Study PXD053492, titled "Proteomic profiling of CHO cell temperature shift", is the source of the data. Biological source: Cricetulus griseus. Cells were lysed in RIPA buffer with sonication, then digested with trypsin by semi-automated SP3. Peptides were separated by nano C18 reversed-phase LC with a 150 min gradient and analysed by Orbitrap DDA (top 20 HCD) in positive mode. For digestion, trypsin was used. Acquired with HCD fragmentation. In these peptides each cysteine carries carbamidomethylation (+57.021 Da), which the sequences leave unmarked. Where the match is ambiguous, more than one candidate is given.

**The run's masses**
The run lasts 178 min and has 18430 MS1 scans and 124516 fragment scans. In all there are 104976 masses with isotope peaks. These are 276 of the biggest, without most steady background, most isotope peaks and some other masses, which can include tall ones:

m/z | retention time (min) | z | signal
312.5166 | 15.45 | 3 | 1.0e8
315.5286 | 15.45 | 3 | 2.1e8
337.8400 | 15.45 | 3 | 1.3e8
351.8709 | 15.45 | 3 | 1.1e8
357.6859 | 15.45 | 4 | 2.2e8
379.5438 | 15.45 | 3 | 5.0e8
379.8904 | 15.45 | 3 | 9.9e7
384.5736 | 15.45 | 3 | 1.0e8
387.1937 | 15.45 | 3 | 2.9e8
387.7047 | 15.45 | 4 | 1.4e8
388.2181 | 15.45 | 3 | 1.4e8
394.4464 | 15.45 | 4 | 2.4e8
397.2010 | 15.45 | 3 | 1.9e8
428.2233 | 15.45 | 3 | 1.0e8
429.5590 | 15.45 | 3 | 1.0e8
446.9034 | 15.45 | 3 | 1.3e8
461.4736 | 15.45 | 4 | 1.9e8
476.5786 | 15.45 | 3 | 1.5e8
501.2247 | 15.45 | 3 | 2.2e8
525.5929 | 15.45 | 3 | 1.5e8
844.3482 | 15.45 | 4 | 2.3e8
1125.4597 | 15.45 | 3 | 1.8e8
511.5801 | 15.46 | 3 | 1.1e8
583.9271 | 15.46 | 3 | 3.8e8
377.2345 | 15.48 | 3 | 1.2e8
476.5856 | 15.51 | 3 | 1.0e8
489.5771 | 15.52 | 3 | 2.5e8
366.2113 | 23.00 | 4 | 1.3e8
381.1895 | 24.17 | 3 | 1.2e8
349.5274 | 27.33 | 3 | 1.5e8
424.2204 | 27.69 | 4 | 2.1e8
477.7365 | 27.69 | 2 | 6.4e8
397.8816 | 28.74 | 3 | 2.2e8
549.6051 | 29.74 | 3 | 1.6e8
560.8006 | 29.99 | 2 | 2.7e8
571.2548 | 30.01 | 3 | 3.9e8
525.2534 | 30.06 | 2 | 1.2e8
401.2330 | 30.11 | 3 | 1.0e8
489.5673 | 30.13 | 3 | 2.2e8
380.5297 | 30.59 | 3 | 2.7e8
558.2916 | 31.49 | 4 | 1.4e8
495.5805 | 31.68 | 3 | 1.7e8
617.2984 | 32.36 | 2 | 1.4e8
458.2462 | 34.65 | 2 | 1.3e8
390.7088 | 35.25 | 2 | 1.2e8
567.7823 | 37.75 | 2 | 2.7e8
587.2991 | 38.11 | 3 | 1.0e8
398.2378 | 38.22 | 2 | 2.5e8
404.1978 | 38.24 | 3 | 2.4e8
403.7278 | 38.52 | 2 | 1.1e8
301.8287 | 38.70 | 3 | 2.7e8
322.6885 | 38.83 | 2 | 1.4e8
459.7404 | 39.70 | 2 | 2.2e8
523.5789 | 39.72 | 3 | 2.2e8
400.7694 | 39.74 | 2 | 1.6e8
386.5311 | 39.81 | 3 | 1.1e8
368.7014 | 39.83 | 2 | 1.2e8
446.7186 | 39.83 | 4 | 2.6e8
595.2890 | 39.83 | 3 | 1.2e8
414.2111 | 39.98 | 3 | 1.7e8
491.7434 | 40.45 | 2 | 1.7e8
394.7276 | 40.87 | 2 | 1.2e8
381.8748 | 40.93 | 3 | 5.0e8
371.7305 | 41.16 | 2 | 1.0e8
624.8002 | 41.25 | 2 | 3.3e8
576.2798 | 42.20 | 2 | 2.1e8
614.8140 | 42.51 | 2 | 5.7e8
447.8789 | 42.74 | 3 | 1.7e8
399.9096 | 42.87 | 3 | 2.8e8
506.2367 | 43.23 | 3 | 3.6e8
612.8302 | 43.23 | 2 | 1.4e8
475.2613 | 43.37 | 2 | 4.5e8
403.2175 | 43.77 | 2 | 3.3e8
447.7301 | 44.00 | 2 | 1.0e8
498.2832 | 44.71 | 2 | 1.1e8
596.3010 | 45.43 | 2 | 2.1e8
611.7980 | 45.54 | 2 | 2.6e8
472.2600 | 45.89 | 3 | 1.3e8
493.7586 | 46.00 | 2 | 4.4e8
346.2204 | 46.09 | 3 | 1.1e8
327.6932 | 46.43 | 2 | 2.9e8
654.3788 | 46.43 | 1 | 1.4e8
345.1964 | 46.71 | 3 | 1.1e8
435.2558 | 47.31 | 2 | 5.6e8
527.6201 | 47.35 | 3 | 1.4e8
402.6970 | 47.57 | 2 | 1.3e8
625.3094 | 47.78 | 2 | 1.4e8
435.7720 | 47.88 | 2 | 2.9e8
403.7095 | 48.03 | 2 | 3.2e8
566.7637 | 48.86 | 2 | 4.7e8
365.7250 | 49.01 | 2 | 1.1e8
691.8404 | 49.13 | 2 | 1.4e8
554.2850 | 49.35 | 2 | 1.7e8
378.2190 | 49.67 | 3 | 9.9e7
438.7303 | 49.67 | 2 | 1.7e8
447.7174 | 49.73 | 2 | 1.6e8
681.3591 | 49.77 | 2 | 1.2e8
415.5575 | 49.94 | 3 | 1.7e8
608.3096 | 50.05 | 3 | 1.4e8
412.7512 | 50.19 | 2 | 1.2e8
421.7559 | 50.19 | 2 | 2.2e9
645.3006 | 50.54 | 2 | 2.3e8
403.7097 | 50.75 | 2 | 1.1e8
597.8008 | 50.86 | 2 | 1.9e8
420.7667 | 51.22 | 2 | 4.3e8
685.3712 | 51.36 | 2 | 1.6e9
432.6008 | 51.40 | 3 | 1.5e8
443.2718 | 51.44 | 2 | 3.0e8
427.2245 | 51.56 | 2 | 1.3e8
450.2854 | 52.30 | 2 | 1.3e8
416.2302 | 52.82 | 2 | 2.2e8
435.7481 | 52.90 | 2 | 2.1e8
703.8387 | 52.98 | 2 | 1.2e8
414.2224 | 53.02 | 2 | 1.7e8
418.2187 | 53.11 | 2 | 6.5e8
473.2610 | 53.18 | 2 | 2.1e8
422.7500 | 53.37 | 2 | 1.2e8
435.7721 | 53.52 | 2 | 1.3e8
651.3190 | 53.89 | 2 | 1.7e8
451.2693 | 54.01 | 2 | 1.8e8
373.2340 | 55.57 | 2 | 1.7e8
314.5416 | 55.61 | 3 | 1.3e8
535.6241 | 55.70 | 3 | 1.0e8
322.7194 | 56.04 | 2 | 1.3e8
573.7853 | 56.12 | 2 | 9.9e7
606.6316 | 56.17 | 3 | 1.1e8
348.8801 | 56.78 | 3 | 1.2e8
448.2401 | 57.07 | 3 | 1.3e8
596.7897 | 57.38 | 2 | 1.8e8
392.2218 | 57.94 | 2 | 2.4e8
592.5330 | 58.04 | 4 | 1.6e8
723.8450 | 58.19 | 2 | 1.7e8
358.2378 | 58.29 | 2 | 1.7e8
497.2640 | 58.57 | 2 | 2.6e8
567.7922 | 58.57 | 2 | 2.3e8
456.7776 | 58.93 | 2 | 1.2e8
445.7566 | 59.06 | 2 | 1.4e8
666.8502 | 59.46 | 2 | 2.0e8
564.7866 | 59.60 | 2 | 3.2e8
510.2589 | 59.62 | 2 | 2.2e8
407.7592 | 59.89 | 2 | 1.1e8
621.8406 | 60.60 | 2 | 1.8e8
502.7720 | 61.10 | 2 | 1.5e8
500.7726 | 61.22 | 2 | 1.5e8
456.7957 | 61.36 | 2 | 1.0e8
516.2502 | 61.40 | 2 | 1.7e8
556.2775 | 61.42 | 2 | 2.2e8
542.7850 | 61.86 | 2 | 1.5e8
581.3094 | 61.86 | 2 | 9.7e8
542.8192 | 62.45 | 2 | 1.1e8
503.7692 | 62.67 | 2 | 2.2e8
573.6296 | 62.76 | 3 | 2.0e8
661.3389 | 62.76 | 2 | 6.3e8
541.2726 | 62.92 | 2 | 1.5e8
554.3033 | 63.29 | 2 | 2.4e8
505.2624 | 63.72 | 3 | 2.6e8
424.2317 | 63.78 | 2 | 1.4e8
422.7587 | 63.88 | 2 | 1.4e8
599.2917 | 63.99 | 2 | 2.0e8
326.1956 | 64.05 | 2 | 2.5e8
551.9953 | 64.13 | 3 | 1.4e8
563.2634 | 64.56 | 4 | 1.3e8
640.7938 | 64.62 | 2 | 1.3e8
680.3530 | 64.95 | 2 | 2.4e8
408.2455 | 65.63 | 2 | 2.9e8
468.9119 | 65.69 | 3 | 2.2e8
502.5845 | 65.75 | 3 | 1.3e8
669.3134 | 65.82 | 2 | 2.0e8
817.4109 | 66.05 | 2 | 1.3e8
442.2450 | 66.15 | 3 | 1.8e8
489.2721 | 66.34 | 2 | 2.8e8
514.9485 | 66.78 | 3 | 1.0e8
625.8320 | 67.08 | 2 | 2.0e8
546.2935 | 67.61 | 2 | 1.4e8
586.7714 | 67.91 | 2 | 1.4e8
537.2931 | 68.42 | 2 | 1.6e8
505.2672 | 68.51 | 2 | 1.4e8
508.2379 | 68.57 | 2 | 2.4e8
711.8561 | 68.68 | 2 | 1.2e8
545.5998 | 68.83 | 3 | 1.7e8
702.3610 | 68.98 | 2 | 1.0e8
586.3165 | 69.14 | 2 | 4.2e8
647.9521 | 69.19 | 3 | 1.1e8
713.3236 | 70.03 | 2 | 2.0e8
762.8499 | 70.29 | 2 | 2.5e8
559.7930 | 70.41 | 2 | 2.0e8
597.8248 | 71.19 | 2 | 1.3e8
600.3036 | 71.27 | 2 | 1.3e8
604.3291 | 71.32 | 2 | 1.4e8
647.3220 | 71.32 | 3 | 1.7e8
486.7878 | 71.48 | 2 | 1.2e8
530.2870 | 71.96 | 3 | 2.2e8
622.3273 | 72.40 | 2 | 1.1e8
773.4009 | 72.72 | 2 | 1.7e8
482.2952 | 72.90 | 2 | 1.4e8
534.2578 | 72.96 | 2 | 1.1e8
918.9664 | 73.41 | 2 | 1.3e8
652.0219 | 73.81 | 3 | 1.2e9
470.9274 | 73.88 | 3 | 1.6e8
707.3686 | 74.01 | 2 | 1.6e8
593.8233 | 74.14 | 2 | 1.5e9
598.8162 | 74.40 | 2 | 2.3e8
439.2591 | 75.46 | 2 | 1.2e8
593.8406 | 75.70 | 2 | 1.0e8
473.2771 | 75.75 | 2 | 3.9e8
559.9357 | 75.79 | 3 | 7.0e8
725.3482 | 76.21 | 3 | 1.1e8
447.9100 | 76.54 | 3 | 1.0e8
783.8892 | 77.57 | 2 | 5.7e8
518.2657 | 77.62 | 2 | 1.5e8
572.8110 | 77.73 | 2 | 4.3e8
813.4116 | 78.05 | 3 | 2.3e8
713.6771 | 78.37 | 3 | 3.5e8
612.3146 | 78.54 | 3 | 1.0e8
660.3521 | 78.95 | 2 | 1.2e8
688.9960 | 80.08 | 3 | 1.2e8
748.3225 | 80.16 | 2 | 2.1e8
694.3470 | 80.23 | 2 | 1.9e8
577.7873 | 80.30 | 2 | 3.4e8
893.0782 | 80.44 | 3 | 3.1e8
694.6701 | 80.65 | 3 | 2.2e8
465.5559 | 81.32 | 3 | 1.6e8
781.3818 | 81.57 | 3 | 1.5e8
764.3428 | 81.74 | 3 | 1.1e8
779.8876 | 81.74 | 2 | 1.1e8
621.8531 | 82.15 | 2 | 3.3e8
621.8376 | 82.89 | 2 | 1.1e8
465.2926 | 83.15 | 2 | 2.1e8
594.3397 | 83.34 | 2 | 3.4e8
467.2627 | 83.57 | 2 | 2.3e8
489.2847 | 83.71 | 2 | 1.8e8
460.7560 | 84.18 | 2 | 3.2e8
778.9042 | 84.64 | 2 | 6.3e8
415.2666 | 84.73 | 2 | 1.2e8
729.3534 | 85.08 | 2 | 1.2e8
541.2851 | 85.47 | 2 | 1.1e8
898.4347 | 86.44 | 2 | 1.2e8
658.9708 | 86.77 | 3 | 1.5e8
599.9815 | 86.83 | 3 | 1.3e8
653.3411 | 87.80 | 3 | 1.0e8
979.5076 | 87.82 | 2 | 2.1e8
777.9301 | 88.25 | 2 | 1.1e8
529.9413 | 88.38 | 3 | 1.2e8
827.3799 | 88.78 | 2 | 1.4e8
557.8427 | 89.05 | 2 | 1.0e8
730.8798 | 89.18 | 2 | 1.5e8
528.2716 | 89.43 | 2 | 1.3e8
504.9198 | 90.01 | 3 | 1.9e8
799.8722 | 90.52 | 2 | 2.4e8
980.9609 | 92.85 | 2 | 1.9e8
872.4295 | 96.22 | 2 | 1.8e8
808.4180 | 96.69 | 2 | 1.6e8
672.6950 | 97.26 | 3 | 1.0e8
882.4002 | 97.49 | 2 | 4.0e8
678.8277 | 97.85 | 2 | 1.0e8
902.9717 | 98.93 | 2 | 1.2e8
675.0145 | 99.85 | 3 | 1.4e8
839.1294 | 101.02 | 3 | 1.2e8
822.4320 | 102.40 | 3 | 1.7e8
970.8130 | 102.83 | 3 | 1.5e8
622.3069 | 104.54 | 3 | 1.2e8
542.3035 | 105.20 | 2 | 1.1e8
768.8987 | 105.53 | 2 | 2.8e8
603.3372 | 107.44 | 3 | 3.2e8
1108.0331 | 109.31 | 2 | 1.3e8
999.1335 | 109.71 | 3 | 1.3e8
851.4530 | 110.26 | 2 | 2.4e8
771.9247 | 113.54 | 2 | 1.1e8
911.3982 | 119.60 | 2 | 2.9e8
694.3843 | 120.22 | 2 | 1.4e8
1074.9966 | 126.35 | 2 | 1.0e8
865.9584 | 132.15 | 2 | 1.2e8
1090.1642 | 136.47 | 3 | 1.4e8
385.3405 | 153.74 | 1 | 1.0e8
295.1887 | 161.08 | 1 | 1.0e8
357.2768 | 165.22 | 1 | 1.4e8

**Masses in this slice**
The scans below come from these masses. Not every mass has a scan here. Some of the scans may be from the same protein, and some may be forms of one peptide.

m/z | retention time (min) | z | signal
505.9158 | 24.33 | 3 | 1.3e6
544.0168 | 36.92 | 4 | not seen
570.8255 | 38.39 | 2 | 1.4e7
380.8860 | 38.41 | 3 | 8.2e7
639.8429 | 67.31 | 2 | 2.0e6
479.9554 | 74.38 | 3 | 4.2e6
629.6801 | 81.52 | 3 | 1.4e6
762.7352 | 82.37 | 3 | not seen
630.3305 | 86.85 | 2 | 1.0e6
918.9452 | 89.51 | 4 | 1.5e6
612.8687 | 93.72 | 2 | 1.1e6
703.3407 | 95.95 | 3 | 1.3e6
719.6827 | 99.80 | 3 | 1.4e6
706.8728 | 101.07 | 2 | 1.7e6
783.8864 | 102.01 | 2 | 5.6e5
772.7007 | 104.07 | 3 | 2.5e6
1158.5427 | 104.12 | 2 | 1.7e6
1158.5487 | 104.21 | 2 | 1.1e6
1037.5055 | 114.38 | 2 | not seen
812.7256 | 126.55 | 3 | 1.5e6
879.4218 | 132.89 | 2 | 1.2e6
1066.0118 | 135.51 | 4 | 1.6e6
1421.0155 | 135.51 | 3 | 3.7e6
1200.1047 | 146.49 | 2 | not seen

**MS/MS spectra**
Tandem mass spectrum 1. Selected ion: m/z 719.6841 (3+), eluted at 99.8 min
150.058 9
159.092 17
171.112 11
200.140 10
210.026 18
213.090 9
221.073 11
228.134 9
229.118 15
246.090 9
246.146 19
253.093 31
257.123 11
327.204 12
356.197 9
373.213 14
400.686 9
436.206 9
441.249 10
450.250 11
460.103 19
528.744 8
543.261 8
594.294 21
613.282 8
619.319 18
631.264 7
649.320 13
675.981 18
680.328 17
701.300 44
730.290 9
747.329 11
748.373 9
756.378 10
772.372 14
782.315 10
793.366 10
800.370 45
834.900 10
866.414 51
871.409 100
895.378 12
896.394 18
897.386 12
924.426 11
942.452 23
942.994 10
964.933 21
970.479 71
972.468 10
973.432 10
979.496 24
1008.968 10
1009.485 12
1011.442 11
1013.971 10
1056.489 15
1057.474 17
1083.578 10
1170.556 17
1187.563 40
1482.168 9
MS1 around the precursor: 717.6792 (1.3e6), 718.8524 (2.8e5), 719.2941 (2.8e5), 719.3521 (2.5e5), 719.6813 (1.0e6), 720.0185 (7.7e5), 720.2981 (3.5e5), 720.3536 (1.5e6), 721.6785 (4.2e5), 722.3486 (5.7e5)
Peaks accounted for: 228.13 (y2-H2O+) | 229.12 (y2-NH3+) | 246.15 (y2+) | 253.09 (b2+) | 327.20 (PTK internal) | 400.69 (b7++) | 436.21 (b8++) | 594.29 (y11++) | 619.32 (PFGFVA internal) | 701.30 (b6+) | 747.33 (y7+) | 772.37 (a7+) | 800.37 (b7+) | 871.41 (b8+) | 970.48 (b9+) | 1170.56 (y11-NH3+) | 1187.56 (y11+)
Top candidate: DHPFGFVAVPTKNPDGTMNL (probable)
Protein: SUMO-conjugating enzyme UBC9 (Ube2i, A0A8C2MT08)

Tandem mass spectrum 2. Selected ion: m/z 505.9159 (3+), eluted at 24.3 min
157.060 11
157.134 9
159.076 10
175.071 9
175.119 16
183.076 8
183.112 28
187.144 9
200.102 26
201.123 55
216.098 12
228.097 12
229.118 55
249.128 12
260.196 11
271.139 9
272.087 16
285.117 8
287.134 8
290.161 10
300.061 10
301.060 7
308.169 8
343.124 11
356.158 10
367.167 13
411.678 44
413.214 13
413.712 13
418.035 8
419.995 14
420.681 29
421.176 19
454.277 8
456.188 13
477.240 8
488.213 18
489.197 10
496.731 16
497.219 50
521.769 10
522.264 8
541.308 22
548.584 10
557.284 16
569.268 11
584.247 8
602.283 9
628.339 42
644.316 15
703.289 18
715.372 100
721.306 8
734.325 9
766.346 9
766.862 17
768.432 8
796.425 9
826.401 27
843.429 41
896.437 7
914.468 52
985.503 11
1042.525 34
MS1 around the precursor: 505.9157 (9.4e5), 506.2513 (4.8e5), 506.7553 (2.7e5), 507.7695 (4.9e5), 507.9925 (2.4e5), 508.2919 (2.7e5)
Peaks accounted for: 157.06 (SS-H2O internal) | 159.08 (SA internal) | 175.07 (SS internal) | 200.10 (AQ internal) | 201.12 (a2+) | 216.10 (QS internal) | 229.12 (b2+) | 260.20 (y2+) | 271.14 (AAQ internal) | 287.13 (AQS internal) | 308.17 (GHI internal) | 413.21 (y8-H2O++) | 413.71 (y8-H2O++ isotope) | 454.28 (y4+) | 521.77 (y11++) | 541.31 (y5+) | 557.28 (y12++) | 628.34 (y6+) | 644.32 (y14++) | 715.37 (y7+) | 826.40 (y8-NH3+) | 843.43 (y8+) | 914.47 (y9+) | 985.50 (y10+) | 1042.53 (y11+)
Top candidate: LDSSAGAAQSSSGHIK (confident)
Protein: Pyrroline-5-carboxylate reductase (H671_7g18352, A0A061I186)

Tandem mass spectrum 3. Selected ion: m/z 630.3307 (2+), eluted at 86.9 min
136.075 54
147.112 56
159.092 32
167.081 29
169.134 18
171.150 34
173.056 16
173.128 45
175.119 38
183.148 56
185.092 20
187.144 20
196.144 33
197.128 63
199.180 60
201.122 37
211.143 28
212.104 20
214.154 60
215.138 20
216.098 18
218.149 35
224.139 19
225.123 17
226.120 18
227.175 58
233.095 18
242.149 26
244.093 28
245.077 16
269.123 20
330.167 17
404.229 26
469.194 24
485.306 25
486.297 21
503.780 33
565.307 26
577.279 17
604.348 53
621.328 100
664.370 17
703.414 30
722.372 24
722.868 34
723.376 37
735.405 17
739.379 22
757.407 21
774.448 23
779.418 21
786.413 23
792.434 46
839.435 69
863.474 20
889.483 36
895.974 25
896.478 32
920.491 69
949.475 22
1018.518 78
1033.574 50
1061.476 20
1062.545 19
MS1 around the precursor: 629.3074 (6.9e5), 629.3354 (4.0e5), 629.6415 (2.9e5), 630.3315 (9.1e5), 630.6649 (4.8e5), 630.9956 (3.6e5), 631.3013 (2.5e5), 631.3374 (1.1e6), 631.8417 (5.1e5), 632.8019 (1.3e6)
Peaks accounted for: 147.11 (y1+) | 159.09 (immonium W) | 201.12 (y2-NH3+) | 214.15 (a2+) | 218.15 (y2+) | 224.14 (b2-H2O+) | 225.12 (b2-NH3+) | 242.15 (b2+) | 404.23 (y3+) | 469.19 (b4-NH3+) | 604.35 (y5+) | 621.33 (prec-H2O++) | 703.41 (y6+) | 774.45 (y7+) | 889.48 (y8+) | 1018.52 (y9+)
Top candidate: QIEDAVSLWAK (confident)
Protein: Splicing factor 3A subunit 3 (Sf3a3, G3HE04)

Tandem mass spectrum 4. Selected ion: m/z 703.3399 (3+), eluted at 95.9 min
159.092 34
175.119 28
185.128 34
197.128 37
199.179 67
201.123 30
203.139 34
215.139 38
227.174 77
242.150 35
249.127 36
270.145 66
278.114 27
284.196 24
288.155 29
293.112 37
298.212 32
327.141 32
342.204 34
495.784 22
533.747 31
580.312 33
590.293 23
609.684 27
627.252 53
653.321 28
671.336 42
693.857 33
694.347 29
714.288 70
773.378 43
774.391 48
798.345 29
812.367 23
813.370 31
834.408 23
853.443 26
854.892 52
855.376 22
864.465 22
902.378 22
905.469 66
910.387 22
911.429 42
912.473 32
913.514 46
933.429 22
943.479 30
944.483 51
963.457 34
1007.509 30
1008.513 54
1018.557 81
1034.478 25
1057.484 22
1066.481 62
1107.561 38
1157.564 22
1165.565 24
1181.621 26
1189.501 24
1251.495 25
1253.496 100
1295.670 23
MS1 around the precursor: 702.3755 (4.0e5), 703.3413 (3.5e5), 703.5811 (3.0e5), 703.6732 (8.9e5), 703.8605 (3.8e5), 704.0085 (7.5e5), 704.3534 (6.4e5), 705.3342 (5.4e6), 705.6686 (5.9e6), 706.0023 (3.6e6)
Peaks accounted for: 159.09 (immonium W) | 201.12 (a2+) | 327.14 (y3+) | 342.20 (DLI internal) | 580.31 (b5+) | 627.25 (y5+) | 714.29 (y6+) | 774.39 (b7-H2O+) | 813.37 (y7+) | 905.47 (b8+) | 910.39 (y8-NH3+) | 1018.56 (b9+) | 1181.62 (b10+) | 1295.67 (b11+)
Top candidate: LDTLHPDLIYNVSWNHNG (probable)
Protein: Coronin (Coro1b, G3I3Z5)

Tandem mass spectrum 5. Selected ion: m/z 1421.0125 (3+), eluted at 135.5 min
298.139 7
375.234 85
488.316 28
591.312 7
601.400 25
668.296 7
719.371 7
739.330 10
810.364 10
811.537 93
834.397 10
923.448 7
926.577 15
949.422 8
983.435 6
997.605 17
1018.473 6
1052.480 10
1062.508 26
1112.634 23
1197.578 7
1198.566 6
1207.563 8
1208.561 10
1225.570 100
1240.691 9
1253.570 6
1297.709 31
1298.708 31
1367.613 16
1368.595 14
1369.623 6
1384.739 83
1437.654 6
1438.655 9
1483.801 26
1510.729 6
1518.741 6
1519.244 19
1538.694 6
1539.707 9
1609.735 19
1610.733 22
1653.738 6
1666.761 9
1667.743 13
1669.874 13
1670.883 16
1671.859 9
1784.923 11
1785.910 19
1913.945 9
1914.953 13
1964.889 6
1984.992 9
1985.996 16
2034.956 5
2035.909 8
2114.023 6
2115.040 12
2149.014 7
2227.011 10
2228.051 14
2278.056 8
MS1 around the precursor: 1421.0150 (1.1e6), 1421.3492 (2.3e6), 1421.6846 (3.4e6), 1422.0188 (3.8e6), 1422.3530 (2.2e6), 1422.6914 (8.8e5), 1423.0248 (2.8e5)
Peaks accounted for: 298.14 (PEA internal) | 375.23 (y3+) | 488.32 (y4+) | 591.31 (b5+) | 601.40 (y5+) | 719.37 (b6+) | 811.54 (y7+) | 834.40 (b7+) | 926.58 (y8+) | 949.42 (b8+) | 997.61 (y9+) | 1062.51 (b9+) | 1112.63 (y10+) | 1197.58 (a10+) | 1207.56 (b10-H2O+) | 1208.56 (b10-NH3+) | 1225.57 (b10+) | 1240.69 (y11+) | 1297.71 (y12+) | 1298.71 (y12+ isotope) | 1384.74 (y13+) | 1437.65 (b12+) | 1438.66 (b12+ isotope) | 1483.80 (y14+) | 1518.74 (y29++) | 1519.24 (y29++ isotope) | 1538.69 (b13+) | 1539.71 (b13+ isotope) | 1609.74 (b14+) | 1610.73 (b14+ isotope) | 1666.76 (b15+) | 1669.87 (y15+) | 1670.88 (y15+ isotope) | 1784.92 (y16+) | 1913.95 (y17+) | 1914.95 (y17+ isotope) | 1984.99 (y18+) | 1986.00 (y18+ isotope) | 2114.02 (y19+) | 2115.04 (y19+ isotope)
Top candidate: KSDLFQDDLYPDTAGPEAALEAEDWVSGQDADPILISLR (confident)
Protein: Coronin (Coro1b, G3I3Z5)

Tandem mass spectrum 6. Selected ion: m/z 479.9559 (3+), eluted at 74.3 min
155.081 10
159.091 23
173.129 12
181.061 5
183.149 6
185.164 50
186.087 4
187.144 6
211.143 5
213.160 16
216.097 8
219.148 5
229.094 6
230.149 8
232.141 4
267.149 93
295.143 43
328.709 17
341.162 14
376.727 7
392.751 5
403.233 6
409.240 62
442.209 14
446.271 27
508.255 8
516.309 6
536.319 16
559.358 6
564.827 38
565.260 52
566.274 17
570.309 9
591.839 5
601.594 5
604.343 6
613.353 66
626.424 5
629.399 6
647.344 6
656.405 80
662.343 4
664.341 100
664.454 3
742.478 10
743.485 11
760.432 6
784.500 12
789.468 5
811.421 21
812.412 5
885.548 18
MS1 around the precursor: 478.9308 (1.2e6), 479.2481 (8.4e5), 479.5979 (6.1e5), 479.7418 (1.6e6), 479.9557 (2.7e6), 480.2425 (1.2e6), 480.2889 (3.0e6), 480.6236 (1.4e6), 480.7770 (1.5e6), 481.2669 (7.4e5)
Peaks accounted for: 159.09 (immonium W) | 185.16 (a2+) | 213.16 (b2+) | 232.14 (y2+) | 328.71 (y6++) | 341.16 (PGW internal) | 392.75 (y7++) | 409.24 (y11+++) | 442.21 (PGWT internal) | 446.27 (y4+) | 536.32 (y9++) | 559.36 (y5+) | 564.83 (y10++) | 604.34 (y11-H2O++) | 613.35 (y11++) | 656.41 (y6+) | 784.50 (y7+) | 885.55 (y8+)
Top candidate: LVPGWTKPITIGR (confident)
Protein: Isocitrate dehydrogenase [NADP] (Idh2, G3IHC0)

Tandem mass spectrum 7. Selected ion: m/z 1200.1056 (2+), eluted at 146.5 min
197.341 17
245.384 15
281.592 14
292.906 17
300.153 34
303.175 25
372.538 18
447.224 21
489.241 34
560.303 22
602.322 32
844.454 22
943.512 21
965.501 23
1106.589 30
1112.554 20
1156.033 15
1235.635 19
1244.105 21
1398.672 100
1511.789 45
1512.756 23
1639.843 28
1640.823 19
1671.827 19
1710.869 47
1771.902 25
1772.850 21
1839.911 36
Peaks accounted for: 300.15 (b3+) | 303.18 (y2+) | 447.22 (b4+) | 489.24 (y4+) | 560.30 (b5+) | 602.32 (y5+) | 844.45 (y7+) | 943.51 (y8+) | 1106.59 (y9+) | 1235.64 (y10+) | 1398.67 (y11+) | 1511.79 (y12+) | 1639.84 (y13+) | 1710.87 (y14+) | 1839.91 (y15+)
Top candidate: DIAFLEAQIYEYVEILGEQR (confident)
Protein: Splicing factor 3A subunit 3 (Sf3a3, G3HE04)

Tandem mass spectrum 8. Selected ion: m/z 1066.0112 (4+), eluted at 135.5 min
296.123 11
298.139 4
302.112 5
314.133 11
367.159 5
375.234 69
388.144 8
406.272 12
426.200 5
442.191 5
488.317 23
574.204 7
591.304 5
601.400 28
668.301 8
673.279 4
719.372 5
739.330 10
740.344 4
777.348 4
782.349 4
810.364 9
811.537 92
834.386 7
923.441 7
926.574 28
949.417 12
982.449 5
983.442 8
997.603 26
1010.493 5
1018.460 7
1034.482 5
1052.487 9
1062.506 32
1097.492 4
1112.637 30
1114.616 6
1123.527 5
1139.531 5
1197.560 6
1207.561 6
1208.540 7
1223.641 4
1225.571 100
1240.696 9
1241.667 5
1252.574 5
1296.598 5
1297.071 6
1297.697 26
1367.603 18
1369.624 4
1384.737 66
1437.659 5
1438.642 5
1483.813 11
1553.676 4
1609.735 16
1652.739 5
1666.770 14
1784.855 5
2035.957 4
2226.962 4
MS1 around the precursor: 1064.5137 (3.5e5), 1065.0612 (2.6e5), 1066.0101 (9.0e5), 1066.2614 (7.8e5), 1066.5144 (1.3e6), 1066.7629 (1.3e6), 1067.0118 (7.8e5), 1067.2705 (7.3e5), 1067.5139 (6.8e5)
Same neutral mass as scan 5, in a different charge state and at about the same time. The peaks in common include scan 5's y7+, y8+, y9+, y10+, y11+, y12+, y13+ and y14+.
Peaks accounted for: 298.14 (PEA internal) | 302.11 (DW internal) | 314.13 (b3-NH3+) | 375.23 (y3+) | 388.14 (SGQD internal) | 406.27 (y7++) | 442.19 (PDTAG internal) | 488.32 (y4+) | 591.30 (b5+) | 601.40 (y5+) | 719.37 (b6+) | 811.54 (y7+) | 834.39 (b7+) | 926.57 (y8+) | 949.42 (b8+) | 982.45 (b18++) | 997.60 (y9+) | 1062.51 (b9+) | 1112.64 (y10+) | 1207.56 (b10-H2O+) | 1208.54 (b10-NH3+) | 1225.57 (b10+) | 1240.70 (y11+) | 1296.60 (b24++) | 1297.70 (y12+) | 1384.74 (y13+) | 1437.66 (b12+) | 1483.81 (y14+) | 1609.74 (b14+) | 1666.77 (b15+)
Top candidate: KSDLFQDDLYPDTAGPEAALEAEDWVSGQDADPILISLR (confident)
Protein: Coronin (Coro1b, G3I3Z5)

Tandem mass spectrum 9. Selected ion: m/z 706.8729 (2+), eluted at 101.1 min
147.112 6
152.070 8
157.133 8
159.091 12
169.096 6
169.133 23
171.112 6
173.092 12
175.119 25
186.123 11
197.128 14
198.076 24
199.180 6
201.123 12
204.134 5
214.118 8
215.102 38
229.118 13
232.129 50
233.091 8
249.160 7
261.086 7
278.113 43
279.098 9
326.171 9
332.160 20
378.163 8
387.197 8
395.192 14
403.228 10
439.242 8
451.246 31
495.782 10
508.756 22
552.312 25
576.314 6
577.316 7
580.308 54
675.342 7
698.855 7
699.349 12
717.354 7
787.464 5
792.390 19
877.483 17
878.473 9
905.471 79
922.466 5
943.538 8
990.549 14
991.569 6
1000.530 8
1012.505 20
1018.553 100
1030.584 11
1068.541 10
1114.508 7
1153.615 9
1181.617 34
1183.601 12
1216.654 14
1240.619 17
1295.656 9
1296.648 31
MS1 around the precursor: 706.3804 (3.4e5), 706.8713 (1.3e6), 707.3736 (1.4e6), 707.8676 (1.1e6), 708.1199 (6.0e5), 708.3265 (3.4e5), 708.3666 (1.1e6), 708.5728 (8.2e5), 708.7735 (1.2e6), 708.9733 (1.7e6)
Against scan 4, this peptide measures about 695.27 Da lighter. Recurring here: that scan's b5+, b8+, b9+, b10+ and b11+.
Peaks accounted for: 201.12 (a2+) | 214.12 (y2-H2O+) | 215.10 (y2-NH3+) | 229.12 (b2+) | 232.13 (y2+) | 278.11 (YN internal) | 326.17 (PDL internal) | 378.16 (y3-NH3+) | 395.19 (y3+) | 552.31 (a5+) | 580.31 (b5+) | 792.39 (b7+) | 905.47 (b8+) | 1018.55 (b9+) | 1153.62 (a10+) | 1181.62 (b10+) | 1295.66 (b11+)
Top candidate: LDTLHPDLIYNV (confident)
Protein: Coronin (Coro1b, G3I3Z5)

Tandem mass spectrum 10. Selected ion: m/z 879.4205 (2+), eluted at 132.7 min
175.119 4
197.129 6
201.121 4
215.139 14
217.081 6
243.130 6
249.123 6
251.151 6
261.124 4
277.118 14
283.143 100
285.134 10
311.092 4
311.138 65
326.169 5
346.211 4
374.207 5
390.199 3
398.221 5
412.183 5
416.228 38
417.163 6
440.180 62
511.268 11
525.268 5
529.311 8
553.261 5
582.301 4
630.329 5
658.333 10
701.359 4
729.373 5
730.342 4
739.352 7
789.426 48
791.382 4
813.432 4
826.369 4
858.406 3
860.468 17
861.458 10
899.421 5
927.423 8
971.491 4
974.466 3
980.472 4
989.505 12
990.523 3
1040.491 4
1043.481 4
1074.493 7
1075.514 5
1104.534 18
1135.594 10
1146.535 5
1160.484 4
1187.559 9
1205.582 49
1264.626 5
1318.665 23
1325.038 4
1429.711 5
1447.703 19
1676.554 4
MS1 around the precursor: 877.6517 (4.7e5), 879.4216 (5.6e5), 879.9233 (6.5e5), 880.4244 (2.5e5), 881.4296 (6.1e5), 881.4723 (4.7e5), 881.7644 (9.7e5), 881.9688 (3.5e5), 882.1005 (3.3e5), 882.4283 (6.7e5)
Peaks accounted for: 197.13 (IT-H2O internal) | 215.14 (IT internal) | 217.08 (TD internal) | 249.12 (FE-CO internal) | 251.15 (IH internal) | 261.12 (PY internal) | 277.12 (FE internal) | 283.14 (a2+) | 285.13 (HF internal) | 311.14 (b2+) | 374.21 (PYI internal) | 390.20 (FEI internal) | 412.18 (a3+) | 416.23 (y3+) | 417.16 (TDEA internal) | 440.18 (b3+) | 511.27 (PYIH internal) | 525.27 (a4+) | 529.31 (y4+) | 553.26 (b4+) | 658.33 (PYIHF internal) | 789.43 (y6+) | 860.47 (y7+) | 971.49 (y8-H2O+) | 989.51 (y8+) | 1104.53 (y9+) | 1187.56 (y10-H2O+) | 1205.58 (y10+) | 1318.67 (y11+) | 1447.70 (y12+)
Top candidate: YFEITDEAPYIHFL (confident)
Protein: Coronin (Coro1b, G3I3Z5)

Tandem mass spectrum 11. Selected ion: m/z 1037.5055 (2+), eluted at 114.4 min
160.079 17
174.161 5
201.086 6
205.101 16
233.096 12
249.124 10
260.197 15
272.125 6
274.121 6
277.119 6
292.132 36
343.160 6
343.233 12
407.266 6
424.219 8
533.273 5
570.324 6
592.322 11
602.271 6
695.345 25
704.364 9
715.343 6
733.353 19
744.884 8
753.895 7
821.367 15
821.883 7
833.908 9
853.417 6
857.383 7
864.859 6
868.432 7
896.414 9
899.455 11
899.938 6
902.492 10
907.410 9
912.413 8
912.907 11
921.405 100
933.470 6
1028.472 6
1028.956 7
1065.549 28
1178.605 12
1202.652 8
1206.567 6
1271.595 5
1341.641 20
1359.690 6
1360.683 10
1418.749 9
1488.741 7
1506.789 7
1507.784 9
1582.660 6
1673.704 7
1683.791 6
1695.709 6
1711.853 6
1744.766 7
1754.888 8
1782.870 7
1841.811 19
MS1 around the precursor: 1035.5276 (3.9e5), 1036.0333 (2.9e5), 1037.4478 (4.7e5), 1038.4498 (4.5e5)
Peaks accounted for: 249.12 (a2+) | 274.12 (y2-H2O+) | 277.12 (b2+) | 292.13 (y2+) | 343.16 (PSGT internal) | 592.32 (PPLFH internal) | 715.34 (y7-H2O+) | 733.35 (y7+) | 833.91 (b15-NH3++) | 868.43 (b7+) | 896.41 (y8+) | 899.46 (y16++) | 1178.61 (b10+) | 1206.57 (y11+) | 1341.64 (b11+) | 1683.79 (b15+) | 1754.89 (a16+) | 1782.87 (b16+)
Top candidate: FEPPLFHPNVYPSGTVCL (probable)
Protein: SUMO-conjugating enzyme UBC9 (Ube2i, A0A8C2MT08)

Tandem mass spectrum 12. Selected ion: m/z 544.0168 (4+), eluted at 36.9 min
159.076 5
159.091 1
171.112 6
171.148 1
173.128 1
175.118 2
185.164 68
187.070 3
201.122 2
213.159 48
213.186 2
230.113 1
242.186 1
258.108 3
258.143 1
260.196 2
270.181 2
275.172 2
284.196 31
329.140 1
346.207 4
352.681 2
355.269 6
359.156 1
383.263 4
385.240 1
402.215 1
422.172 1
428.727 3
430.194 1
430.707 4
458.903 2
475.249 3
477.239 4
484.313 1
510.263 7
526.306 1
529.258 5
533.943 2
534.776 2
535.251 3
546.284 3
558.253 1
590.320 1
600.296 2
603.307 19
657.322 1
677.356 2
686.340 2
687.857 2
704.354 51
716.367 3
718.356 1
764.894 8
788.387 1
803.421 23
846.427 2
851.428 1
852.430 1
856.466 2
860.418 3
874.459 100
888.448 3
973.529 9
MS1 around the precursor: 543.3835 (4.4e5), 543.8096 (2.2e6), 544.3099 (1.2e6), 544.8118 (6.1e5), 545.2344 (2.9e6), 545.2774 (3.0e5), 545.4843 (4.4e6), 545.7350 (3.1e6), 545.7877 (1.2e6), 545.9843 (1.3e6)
Peaks accounted for: 159.08 (a2+) | 175.12 (y1+) | 187.07 (b2+) | 230.11 (a3+) | 258.11 (b3+) | 329.14 (b4+) | 458.90 (y12+++) | 510.26 (y14+++) | 529.26 (y4+) | 533.94 (y15+++) | 687.86 (y12++) | 716.37 (y13++) | 764.89 (y14++) | 851.43 (y7+)
Top candidate: DAAASASAPGPQGLQHGKPPCR (probable)
Protein: Sulfhydryl oxidase (Gfer, A0A8C2N2F4)
Apparently also in the isolation window: IVAVTGAEAQK (2+, m/z 543.81): 213.16 (b2+) | 275.17 (y2+) | 284.20 (b3+) | 346.21 (y3+) | 383.26 (b4+) | 475.25 (y4+) | 484.31 (b5+) | 546.28 (y5+) | 603.31 (y6+) | 704.35 (y7+) | 803.42 (y8+) | 874.46 (y9+) | 973.53 (y10+)

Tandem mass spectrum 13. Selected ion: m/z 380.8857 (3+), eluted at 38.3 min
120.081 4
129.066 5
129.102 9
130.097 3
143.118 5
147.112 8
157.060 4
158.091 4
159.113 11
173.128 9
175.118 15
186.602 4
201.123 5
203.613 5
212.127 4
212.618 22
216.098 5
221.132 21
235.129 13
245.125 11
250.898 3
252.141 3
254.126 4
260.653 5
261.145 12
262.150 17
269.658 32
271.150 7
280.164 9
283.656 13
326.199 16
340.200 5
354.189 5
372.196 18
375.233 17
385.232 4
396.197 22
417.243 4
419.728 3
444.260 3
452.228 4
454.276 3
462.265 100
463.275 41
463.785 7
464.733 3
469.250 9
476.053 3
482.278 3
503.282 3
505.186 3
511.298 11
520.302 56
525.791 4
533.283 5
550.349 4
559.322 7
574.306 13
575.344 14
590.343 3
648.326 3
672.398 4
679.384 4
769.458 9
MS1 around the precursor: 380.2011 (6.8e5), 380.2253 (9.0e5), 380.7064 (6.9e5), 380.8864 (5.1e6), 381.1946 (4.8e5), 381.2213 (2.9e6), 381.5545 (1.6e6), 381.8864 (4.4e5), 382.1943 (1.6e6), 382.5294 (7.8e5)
Peaks accounted for: 158.09 (y1-NH3+) | 173.13 (LS-CO internal) | 175.12 (y1+) | 186.60 (b3++) | 201.12 (LS internal) | 216.10 (b2+) | 235.13 (b4++) | 245.13 (y2-NH3+) | 262.15 (y2+) | 271.15 (NR internal) | 283.66 (b5++) | 340.20 (b6++) | 354.19 (b3-H2O+) | 372.20 (b3+) | 375.23 (y3+) | 385.23 (y7++) | 444.26 (y4-H2O+) | 452.23 (b4-NH3+) | 454.28 (y8-H2O++) | 462.27 (y4+) | 463.28 (y8++) | 469.25 (b4+) | 511.30 (y9-H2O++) | 520.30 (y9++) | 575.34 (y5+) | 672.40 (y6+) | 679.38 (b6+) | 769.46 (y7+)
Top candidate: TNRPPLSLSR (confident)
Protein: 60S ribosomal protein L18 isoform X2 (Rpl18, A0A9J7JUB5)

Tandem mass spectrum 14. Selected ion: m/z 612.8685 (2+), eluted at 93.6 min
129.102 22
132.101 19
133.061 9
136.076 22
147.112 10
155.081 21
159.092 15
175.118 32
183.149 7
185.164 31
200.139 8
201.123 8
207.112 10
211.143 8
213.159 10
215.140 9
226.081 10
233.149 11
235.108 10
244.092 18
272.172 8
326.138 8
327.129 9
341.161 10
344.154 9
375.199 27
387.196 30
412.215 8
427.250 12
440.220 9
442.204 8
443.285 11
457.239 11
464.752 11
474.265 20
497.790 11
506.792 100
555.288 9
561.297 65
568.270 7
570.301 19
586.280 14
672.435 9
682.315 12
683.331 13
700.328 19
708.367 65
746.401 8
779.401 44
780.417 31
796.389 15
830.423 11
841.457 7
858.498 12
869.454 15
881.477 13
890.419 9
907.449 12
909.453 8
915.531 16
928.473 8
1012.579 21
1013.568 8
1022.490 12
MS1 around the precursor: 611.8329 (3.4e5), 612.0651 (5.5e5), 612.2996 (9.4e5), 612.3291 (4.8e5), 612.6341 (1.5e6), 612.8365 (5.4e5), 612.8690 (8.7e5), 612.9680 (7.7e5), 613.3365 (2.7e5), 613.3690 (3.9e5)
Relative to scan 6, this peptide measures about 213.12 Da lighter. Shared peaks include scan 6's b2+. Shifted by that mass, divided by the ion's charge: that scan's y4+ to 233.15 (y2+ here), y6+ to 443.29 (y4+ here), y11++ to 506.79 (y9++ here).
Peaks accounted for: 132.10 (y1+) | 159.09 (immonium W) | 185.16 (a2+) | 213.16 (b2+) | 215.14 (y2-H2O+) | 233.15 (y2+) | 341.16 (PGW internal) | 442.20 (PGWT internal) | 443.29 (y4+) | 497.79 (y9-H2O++) | 506.79 (y9++) | 570.30 (PGWTK internal) | 858.50 (y7+) | 915.53 (y8+) | 1012.58 (y9+)
Top candidate: LVPGWTKPITI (confident)
Protein: Isocitrate dehydrogenase [NADP] (Idh2, G3IHC0)

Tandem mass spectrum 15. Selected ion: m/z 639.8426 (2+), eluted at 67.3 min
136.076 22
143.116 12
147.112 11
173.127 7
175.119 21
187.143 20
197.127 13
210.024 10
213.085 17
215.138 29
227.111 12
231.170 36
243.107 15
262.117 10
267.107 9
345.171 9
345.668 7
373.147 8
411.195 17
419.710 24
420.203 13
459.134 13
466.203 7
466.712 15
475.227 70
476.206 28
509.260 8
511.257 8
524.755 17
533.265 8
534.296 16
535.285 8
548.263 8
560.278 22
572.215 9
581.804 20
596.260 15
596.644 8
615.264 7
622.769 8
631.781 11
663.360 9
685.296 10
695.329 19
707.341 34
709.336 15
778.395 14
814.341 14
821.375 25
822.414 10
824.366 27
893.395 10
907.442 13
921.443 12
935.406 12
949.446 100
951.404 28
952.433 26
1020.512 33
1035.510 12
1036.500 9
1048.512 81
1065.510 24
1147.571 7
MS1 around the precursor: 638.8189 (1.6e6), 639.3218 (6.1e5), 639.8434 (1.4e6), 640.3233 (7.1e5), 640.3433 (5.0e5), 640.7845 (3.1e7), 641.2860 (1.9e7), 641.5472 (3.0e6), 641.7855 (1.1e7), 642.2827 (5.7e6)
Peaks accounted for: 231.17 (y2+) | 345.17 (b6-H2O++) | 345.67 (b6-NH3++) | 411.20 (b7++) | 466.71 (b8-NH3++) | 475.23 (b8++) | 524.76 (b9++) | 560.28 (b5+) | 707.34 (b6+) | 821.38 (b7+) | 921.44 (a8+) | 949.45 (b8+) | 1020.51 (a9+) | 1048.51 (b9+) | 1147.57 (b10+)
Top candidate: RTNSTFNQVVL (confident)
Protein: 60S ribosomal protein L18 isoform X2 (Rpl18, A0A9J7JUB5)

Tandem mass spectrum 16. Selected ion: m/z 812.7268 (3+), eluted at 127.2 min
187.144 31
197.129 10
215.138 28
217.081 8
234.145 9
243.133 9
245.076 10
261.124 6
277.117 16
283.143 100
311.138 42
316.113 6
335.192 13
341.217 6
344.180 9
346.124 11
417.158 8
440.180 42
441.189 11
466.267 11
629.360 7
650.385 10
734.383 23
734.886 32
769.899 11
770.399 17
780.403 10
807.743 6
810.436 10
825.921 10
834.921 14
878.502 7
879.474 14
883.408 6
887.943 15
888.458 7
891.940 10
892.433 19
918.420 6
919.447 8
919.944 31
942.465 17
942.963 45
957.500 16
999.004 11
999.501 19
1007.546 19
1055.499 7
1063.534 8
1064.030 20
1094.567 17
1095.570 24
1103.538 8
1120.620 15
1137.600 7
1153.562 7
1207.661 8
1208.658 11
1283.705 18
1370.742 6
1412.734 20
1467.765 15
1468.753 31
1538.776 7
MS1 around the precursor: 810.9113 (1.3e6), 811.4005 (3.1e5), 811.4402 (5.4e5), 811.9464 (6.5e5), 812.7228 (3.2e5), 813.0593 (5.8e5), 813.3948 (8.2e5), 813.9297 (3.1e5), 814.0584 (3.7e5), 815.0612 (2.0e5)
Relative to scan 10, this peptide measures about 678.33 Da heavier. The peaks in common include that scan's b2+ and b3+. Moved by the same mass: that scan's y3+ to 1094.57 (y9+ here), y4+ to 1207.66 (y10+ here), y6+ to 1467.77 (y12+ here), y7+ to 1538.78 (y13+ here).
Peaks accounted for: 234.15 (y2+) | 283.14 (a2+) | 311.14 (b2+) | 316.11 (DEA internal) | 335.19 (y3+) | 344.18 (EIT internal) | 346.12 (TDE internal) | 417.16 (TDEA internal) | 440.18 (b3+) | 734.38 (y12++) | 734.89 (y12++ isotope) | 769.90 (y13++) | 770.40 (y13++ isotope) | 810.44 (y7+) | 825.92 (y14-NH3++) | 883.41 (y15-NH3++) | 891.94 (y15++) | 918.42 (b15-H2O++) | 942.47 (y16++) | 957.50 (y8+) | 999.00 (y17++) | 999.50 (y17++ isotope) | 1063.53 (y18++) | 1064.03 (y18++ isotope) | 1094.57 (y9+) | 1095.57 (y9+ isotope) | 1207.66 (y10+) | 1208.66 (y10+ isotope) | 1467.77 (y12+) | 1538.78 (y13+)
Top candidate: YFEITDEAPYIHFLNTFTSK (confident)
Protein: Coronin (Coro1b, G3I3Z5)

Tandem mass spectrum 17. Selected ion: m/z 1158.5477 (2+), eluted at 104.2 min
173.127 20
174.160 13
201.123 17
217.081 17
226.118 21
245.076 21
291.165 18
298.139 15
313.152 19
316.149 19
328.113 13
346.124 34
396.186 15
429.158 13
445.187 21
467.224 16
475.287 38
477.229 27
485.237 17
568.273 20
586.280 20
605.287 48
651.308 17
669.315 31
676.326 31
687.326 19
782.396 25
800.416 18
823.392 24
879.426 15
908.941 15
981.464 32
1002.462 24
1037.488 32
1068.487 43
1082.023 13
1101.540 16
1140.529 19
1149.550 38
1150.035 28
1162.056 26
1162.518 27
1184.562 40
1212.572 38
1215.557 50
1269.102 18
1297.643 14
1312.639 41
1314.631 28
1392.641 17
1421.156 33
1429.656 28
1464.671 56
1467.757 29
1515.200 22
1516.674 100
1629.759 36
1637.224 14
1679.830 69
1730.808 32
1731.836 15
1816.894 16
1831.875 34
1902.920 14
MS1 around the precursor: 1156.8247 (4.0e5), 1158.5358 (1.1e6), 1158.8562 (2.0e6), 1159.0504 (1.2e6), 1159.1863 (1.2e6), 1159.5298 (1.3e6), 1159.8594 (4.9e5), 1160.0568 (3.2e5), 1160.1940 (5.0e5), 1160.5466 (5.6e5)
Peaks accounted for: 173.13 (IS-CO internal) | 201.12 (IS internal) | 217.08 (ES internal) | 226.12 (b3+) | 291.17 (y3+) | 298.14 (ISD-H2O internal) | 313.15 (b4+) | 316.15 (ISD internal) | 396.19 (b5-H2O+) | 467.22 (b6-H2O+) | 477.23 (y5+) | 485.24 (b6+) | 568.27 (b7-H2O+) | 586.28 (b7+) | 605.29 (y7+) | 669.32 (b8-H2O+) | 676.33 (y8+) | 687.33 (b8+) | 782.40 (b9-H2O+) | 800.42 (b9+) | 823.39 (y9+) | 981.46 (y11+) | 1002.46 (b11+) | 1037.49 (y22-NH3++) | 1068.49 (y12+) | 1101.54 (b12+) | 1149.55 (prec-H2O++) | 1150.04 (prec-NH3++) | 1215.56 (y13+) | 1314.63 (y14+) | 1392.64 (b15+) | 1429.66 (y15+) | 1516.67 (y16+) | 1629.76 (y17+) | 1730.81 (y18+) | 1831.88 (y19+) | 1902.92 (y20+)
Top candidate: PGASTATTISDVFSGTFAGAGESGK (confident)
Protein: Coronin (Coro1b, G3I3Z5)

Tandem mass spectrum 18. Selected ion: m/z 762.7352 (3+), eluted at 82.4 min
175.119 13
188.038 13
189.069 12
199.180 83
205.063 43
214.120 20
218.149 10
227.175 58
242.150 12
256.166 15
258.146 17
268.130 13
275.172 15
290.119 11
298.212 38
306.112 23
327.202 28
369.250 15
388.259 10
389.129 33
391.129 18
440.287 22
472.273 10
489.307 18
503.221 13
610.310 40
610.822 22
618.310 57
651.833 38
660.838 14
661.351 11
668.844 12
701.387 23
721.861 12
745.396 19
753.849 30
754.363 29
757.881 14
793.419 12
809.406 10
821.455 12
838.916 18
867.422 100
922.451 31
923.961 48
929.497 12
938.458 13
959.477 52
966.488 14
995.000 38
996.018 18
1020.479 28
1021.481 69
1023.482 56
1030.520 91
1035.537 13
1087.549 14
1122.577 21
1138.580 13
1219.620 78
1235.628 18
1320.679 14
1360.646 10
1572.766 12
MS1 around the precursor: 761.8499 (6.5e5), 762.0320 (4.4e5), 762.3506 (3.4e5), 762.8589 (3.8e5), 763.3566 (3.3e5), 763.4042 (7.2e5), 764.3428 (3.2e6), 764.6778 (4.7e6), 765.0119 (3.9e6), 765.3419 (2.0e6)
Peaks accounted for: 199.18 (a2+) | 214.12 (AAA internal) | 227.18 (b2+) | 242.15 (LQ internal) | 256.17 (LAA internal) | 258.15 (y2-NH3+) | 275.17 (y2+) | 298.21 (b3+) | 327.20 (LAAA internal) | 369.25 (b4+) | 388.26 (y3+) | 440.29 (b5+) | 472.27 (y4-NH3+) | 489.31 (y4+) | 701.39 (y6+) | 793.42 (b15++) | 838.92 (y14++) | 867.42 (y15++) | 923.96 (y16++) | 929.50 (y8+) | 959.48 (y17++) | 995.00 (y18++) | 1030.52 (y19++)
Top candidate: LLAAALGYSERPDVEPDTLQK (confident)
Protein: DIS3-like exonuclease 2 (Dis3l2, A0A9J7GSM0)

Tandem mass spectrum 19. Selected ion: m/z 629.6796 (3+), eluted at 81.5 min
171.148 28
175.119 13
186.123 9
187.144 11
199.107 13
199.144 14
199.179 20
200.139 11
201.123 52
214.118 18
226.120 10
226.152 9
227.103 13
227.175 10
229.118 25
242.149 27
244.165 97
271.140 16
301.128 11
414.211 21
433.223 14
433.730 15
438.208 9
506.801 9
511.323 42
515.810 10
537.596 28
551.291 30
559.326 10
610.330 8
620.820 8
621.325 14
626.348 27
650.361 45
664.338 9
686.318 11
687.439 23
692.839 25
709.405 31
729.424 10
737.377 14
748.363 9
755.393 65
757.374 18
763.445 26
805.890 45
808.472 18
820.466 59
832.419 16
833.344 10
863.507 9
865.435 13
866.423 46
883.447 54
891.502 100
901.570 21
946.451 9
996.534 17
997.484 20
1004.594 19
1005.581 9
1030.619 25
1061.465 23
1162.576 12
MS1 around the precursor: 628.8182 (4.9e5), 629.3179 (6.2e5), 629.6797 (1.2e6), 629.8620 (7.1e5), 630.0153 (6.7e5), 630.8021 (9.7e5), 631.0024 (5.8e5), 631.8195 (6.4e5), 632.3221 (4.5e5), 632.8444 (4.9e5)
Peaks accounted for: 226.12 (b3-H2O+) | 226.15 (y2-H2O+) | 242.15 (LQ internal) | 244.17 (y2+) | 433.22 (y8-H2O++) | 438.21 (b5+) | 511.32 (y5+) | 551.29 (b6+) | 610.33 (y12-H2O++) | 626.35 (y6+) | 650.36 (b7+) | 737.38 (y7-H2O+) | 755.39 (y7+) | 763.45 (b8+) | 820.47 (b9+) | 863.51 (a10+) | 865.44 (y8-H2O+) | 866.42 (y8-NH3+) | 883.45 (y8+) | 891.50 (b10+) | 996.53 (y9+) | 1004.59 (b11+)
Top candidate: AATHGLVLGALQEDGPLPK (confident)
Protein: Putative UPF0420 protein C16orf58 like protein (Rusf1, A0A061IGM1)
Apparently also in the isolation window: YHIPVVVVPEGSASDTHEQAILR (4+, m/z 630.08): 175.12 (y1+) | 301.13 (b2+) | 414.21 (b3+) | 709.41 (b6+) | 729.42 (y6+) | 808.47 (b7+)

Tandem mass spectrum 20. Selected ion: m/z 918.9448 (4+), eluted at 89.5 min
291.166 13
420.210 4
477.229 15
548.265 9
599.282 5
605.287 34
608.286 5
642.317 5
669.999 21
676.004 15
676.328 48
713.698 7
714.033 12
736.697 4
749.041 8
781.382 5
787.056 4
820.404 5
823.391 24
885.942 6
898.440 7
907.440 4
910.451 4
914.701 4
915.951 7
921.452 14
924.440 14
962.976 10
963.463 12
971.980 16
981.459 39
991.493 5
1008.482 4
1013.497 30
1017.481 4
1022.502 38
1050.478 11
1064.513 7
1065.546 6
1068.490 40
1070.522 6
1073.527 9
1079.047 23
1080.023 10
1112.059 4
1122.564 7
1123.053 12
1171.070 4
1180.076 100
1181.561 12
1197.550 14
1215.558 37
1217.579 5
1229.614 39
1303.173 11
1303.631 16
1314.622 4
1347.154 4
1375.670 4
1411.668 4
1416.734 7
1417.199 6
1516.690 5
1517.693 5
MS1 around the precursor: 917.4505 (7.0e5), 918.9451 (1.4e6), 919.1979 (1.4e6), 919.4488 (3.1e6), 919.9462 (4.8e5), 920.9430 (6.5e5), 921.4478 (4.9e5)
Against scan 17, the neutral mass is about 1356.67 Da heavier. Recurring here: that scan's y7+, y8+, y9+, y11+, y12+, y13+, y14+ and y16+.
Peaks accounted for: 291.17 (y3+) | 420.21 (y4+) | 477.23 (y5+) | 548.27 (y6+) | 599.28 (y13-H2O++) | 605.29 (y7+) | 608.29 (y13++) | 676.33 (y8+) | 787.06 (b24+++) | 823.39 (y9+) | 885.94 (b18++) | 907.44 (y19-H2O++) | 914.70 (prec-NH3++++) | 921.45 (b19++) | 924.44 (y10+) | 962.98 (b20-H2O++) | 963.46 (y11-H2O+) | 971.98 (b20++) | 981.46 (y11+) | 1013.50 (b21-H2O++) | 1022.50 (b21++) | 1050.48 (y12-H2O+) | 1068.49 (y12+) | 1070.52 (b22-NH3++) | 1079.05 (b22++) | 1122.56 (b23++) | 1171.07 (b24-H2O++) | 1180.08 (b24++) | 1197.55 (y13-H2O+) | 1215.56 (y13+) | 1229.61 (b25++) | 1314.62 (y14+) | 1411.67 (y15-H2O+) | 1417.20 (b29-NH3++) | 1516.69 (y16+) | 1517.69 (y16+ isotope)
Top candidate: NVLSDSRPASSSRPGASTATTISDVFSGTFAGAGESGK (probable)
Protein: Coronin (Coro1b, G3I3Z5)

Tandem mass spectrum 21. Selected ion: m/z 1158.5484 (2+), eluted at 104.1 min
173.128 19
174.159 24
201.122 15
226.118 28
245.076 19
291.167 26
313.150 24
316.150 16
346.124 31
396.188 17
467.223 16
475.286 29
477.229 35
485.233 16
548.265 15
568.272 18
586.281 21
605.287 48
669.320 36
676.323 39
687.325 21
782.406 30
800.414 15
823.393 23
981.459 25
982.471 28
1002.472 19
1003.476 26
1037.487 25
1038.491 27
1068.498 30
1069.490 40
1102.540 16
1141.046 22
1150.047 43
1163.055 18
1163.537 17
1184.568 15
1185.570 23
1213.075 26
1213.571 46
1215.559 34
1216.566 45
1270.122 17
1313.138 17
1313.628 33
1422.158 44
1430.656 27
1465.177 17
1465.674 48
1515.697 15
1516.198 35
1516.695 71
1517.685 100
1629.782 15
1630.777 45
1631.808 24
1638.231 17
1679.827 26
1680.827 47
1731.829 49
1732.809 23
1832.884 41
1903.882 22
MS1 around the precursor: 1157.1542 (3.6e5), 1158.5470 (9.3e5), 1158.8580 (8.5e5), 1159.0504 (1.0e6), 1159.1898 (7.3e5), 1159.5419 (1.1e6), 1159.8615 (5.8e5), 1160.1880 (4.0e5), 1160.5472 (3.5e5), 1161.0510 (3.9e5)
The same precursor as scan 17 and at about the same time. Shared peaks include that scan's y7+, y8+, y9+, y11+, y12+, y13+, y16+ and y17+.
Peaks accounted for: 226.12 (b3+) | 291.17 (y3+) | 313.15 (b4+) | 316.15 (ISD internal) | 396.19 (b5-H2O+) | 467.22 (b6-H2O+) | 477.23 (y5+) | 485.23 (b6+) | 548.27 (y6+) | 568.27 (b7-H2O+) | 586.28 (b7+) | 605.29 (y7+) | 669.32 (b8-H2O+) | 676.32 (y8+) | 687.33 (b8+) | 782.41 (b9-H2O+) | 800.41 (b9+) | 823.39 (y9+) | 981.46 (y11+) | 982.47 (y11+ isotope) | 1002.47 (b11+) | 1037.49 (y22-NH3++) | 1068.50 (y12+) | 1150.05 (prec-NH3++) | 1215.56 (y13+) | 1216.57 (y13+ isotope) | 1516.70 (y16+) | 1629.78 (y17+)
Top candidate: PGASTATTISDVFSGTFAGAGESGK (confident)
Protein: Coronin (Coro1b, G3I3Z5)

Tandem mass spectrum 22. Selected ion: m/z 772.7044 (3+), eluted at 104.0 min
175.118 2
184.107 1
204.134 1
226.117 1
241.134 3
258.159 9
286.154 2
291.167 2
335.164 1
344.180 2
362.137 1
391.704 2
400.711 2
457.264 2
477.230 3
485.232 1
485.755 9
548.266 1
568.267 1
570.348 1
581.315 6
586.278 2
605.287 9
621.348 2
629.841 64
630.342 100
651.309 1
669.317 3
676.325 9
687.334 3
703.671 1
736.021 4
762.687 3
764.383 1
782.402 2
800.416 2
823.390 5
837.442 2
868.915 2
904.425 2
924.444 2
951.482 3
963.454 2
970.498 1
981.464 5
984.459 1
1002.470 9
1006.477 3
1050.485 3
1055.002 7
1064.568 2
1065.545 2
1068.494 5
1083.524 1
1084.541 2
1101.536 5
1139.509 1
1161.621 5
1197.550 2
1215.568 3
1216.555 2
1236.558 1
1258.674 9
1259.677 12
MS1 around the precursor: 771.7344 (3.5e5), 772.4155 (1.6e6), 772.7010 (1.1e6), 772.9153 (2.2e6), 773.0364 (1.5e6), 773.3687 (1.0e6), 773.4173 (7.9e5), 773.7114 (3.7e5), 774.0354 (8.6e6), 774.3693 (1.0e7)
The same neutral mass as scan 21, in a different charge state and at about the same time. Shared peaks include that scan's y5+, y6+, y7+, y8+, y9+, y11+, y12+ and y13+.
Peaks accounted for: 204.13 (y2+) | 226.12 (b3+) | 291.17 (y3+) | 477.23 (y5+) | 485.23 (b6+) | 548.27 (y6+) | 568.27 (b7-H2O+) | 586.28 (b7+) | 605.29 (y7+) | 669.32 (b8-H2O+) | 676.33 (y8+) | 687.33 (b8+) | 782.40 (b9-H2O+) | 800.42 (b9+) | 823.39 (y9+) | 924.44 (y10+) | 963.45 (y11-H2O+) | 981.46 (y11+) | 984.46 (b11-H2O+) | 1002.47 (b11+) | 1050.49 (y12-H2O+) | 1068.49 (y12+) | 1083.52 (b12-H2O+) | 1101.54 (b12+) | 1197.55 (y13-H2O+) | 1215.57 (y13+)
Top candidate: PGASTATTISDVFSGTFAGAGESGK (confident)
Protein: Coronin (Coro1b, G3I3Z5)

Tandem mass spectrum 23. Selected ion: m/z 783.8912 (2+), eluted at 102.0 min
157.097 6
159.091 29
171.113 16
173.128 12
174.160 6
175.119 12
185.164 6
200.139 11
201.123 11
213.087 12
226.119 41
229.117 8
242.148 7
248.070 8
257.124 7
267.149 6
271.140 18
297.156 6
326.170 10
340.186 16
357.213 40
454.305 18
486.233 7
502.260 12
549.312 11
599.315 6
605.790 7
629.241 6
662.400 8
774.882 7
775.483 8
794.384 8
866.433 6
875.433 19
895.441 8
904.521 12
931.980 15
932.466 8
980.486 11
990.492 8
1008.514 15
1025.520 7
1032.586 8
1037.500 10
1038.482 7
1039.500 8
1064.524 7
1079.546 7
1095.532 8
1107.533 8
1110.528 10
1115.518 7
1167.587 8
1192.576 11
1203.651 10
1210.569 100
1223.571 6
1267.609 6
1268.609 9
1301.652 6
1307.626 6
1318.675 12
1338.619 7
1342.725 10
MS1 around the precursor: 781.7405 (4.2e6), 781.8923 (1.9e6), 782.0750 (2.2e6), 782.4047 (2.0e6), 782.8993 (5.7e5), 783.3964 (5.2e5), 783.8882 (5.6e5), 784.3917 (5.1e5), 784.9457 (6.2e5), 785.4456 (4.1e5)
Peaks accounted for: 242.15 (y2-H2O+) | 267.15 (a2+) | 340.19 (y3-NH3+) | 357.21 (y3+) | 605.79 (b10++) | 774.88 (prec-H2O++) | 794.38 (b6+) | 990.49 (b8-H2O+) | 1008.51 (b8+) | 1192.58 (b10-H2O+) | 1210.57 (b10+) | 1307.63 (b11+)
Top candidate: FFLRDDTLSDPQI (confident)
Protein: Inositol polyphosphate 5-phosphatase K (A0A8C2LQV6)

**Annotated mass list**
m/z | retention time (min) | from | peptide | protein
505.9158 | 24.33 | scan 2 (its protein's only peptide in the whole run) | LDSSAGAAQSSSGHIK | Pyrroline-5-carboxylate reductase (A0A061I186) (rests on one peptide)
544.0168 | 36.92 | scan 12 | DAAASASAPGPQGLQHGKPPCR | Gfer
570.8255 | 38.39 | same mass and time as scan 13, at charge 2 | TNRPPLSLSR | Rpl18
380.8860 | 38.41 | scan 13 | TNRPPLSLSR | Rpl18
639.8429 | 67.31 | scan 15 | RTNSTFNQVVL | Rpl18
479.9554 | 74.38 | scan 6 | LVPGWTKPITIGR | Idh2
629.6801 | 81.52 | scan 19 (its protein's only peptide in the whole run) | AATHGLVLGALQEDGPLPK | Rusf1 (rests on one peptide)
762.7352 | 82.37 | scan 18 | LLAAALGYSERPDVEPDTLQK | Dis3l2
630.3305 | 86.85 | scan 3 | QIEDAVSLWAK | Sf3a3
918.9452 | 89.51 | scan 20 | NVLSDSRPASSSRPGASTATTISDVFSGTFAGAGESGK | Coro1b
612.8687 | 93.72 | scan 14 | LVPGWTKPITI | Idh2
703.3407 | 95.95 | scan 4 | LDTLHPDLIYNVSWNHNG | Coro1b
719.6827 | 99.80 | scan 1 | DHPFGFVAVPTKNPDGTMNL | Ube2i
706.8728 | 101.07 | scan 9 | LDTLHPDLIYNV | Coro1b
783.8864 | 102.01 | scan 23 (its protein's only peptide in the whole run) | FFLRDDTLSDPQI | Inositol polyphosphate 5-phosphatase K (A0A8C2LQV6) (rests on one peptide)
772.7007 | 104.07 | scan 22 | PGASTATTISDVFSGTFAGAGESGK | Coro1b
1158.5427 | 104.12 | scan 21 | PGASTATTISDVFSGTFAGAGESGK | Coro1b
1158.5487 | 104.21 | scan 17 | PGASTATTISDVFSGTFAGAGESGK | Coro1b
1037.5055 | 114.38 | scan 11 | FEPPLFHPNVYPSGTVCL | Ube2i
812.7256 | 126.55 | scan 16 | YFEITDEAPYIHFLNTFTSK | Coro1b
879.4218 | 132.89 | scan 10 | YFEITDEAPYIHFL | Coro1b
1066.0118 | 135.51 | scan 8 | KSDLFQDDLYPDTAGPEAALEAEDWVSGQDADPILISLR | Coro1b
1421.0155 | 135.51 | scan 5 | KSDLFQDDLYPDTAGPEAALEAEDWVSGQDADPILISLR | Coro1b
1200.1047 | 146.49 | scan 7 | DIAFLEAQIYEYVEILGEQR | Sf3a3

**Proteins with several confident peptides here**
- Scans 1 and 11: 2 peptides of SUMO-conjugating enzyme UBC9 (Ube2i, A0A8C2MT08). These scans cover residues 19-38 and 77-94 of its 158 residues.
- Scans 3 and 7: 2 peptides of Splicing factor 3A subunit 3 (Sf3a3, G3HE04). These scans cover residues 319-338 and 451-461 of its 501 residues.
- Scans 4, 5, 8, 9, 10, 16, 17, 20, 21 and 22: 7 peptides of Coronin (Coro1b, G3I3Z5). These scans cover residues 171-188, 294-313, 355-393 and 410-447 of its 484 residues.
- Scans 6 and 14: 2 peptides of Isocitrate dehydrogenase [NADP] (Idh2, G3IHC0). These scans cover residues 160-172 of its 452 residues.
- Scans 13 and 15: 2 peptides of 60S ribosomal protein L18 isoform X2 (Rpl18, A0A9J7JUB5). These scans cover residues 38-48 and 56-65 of its 188 residues.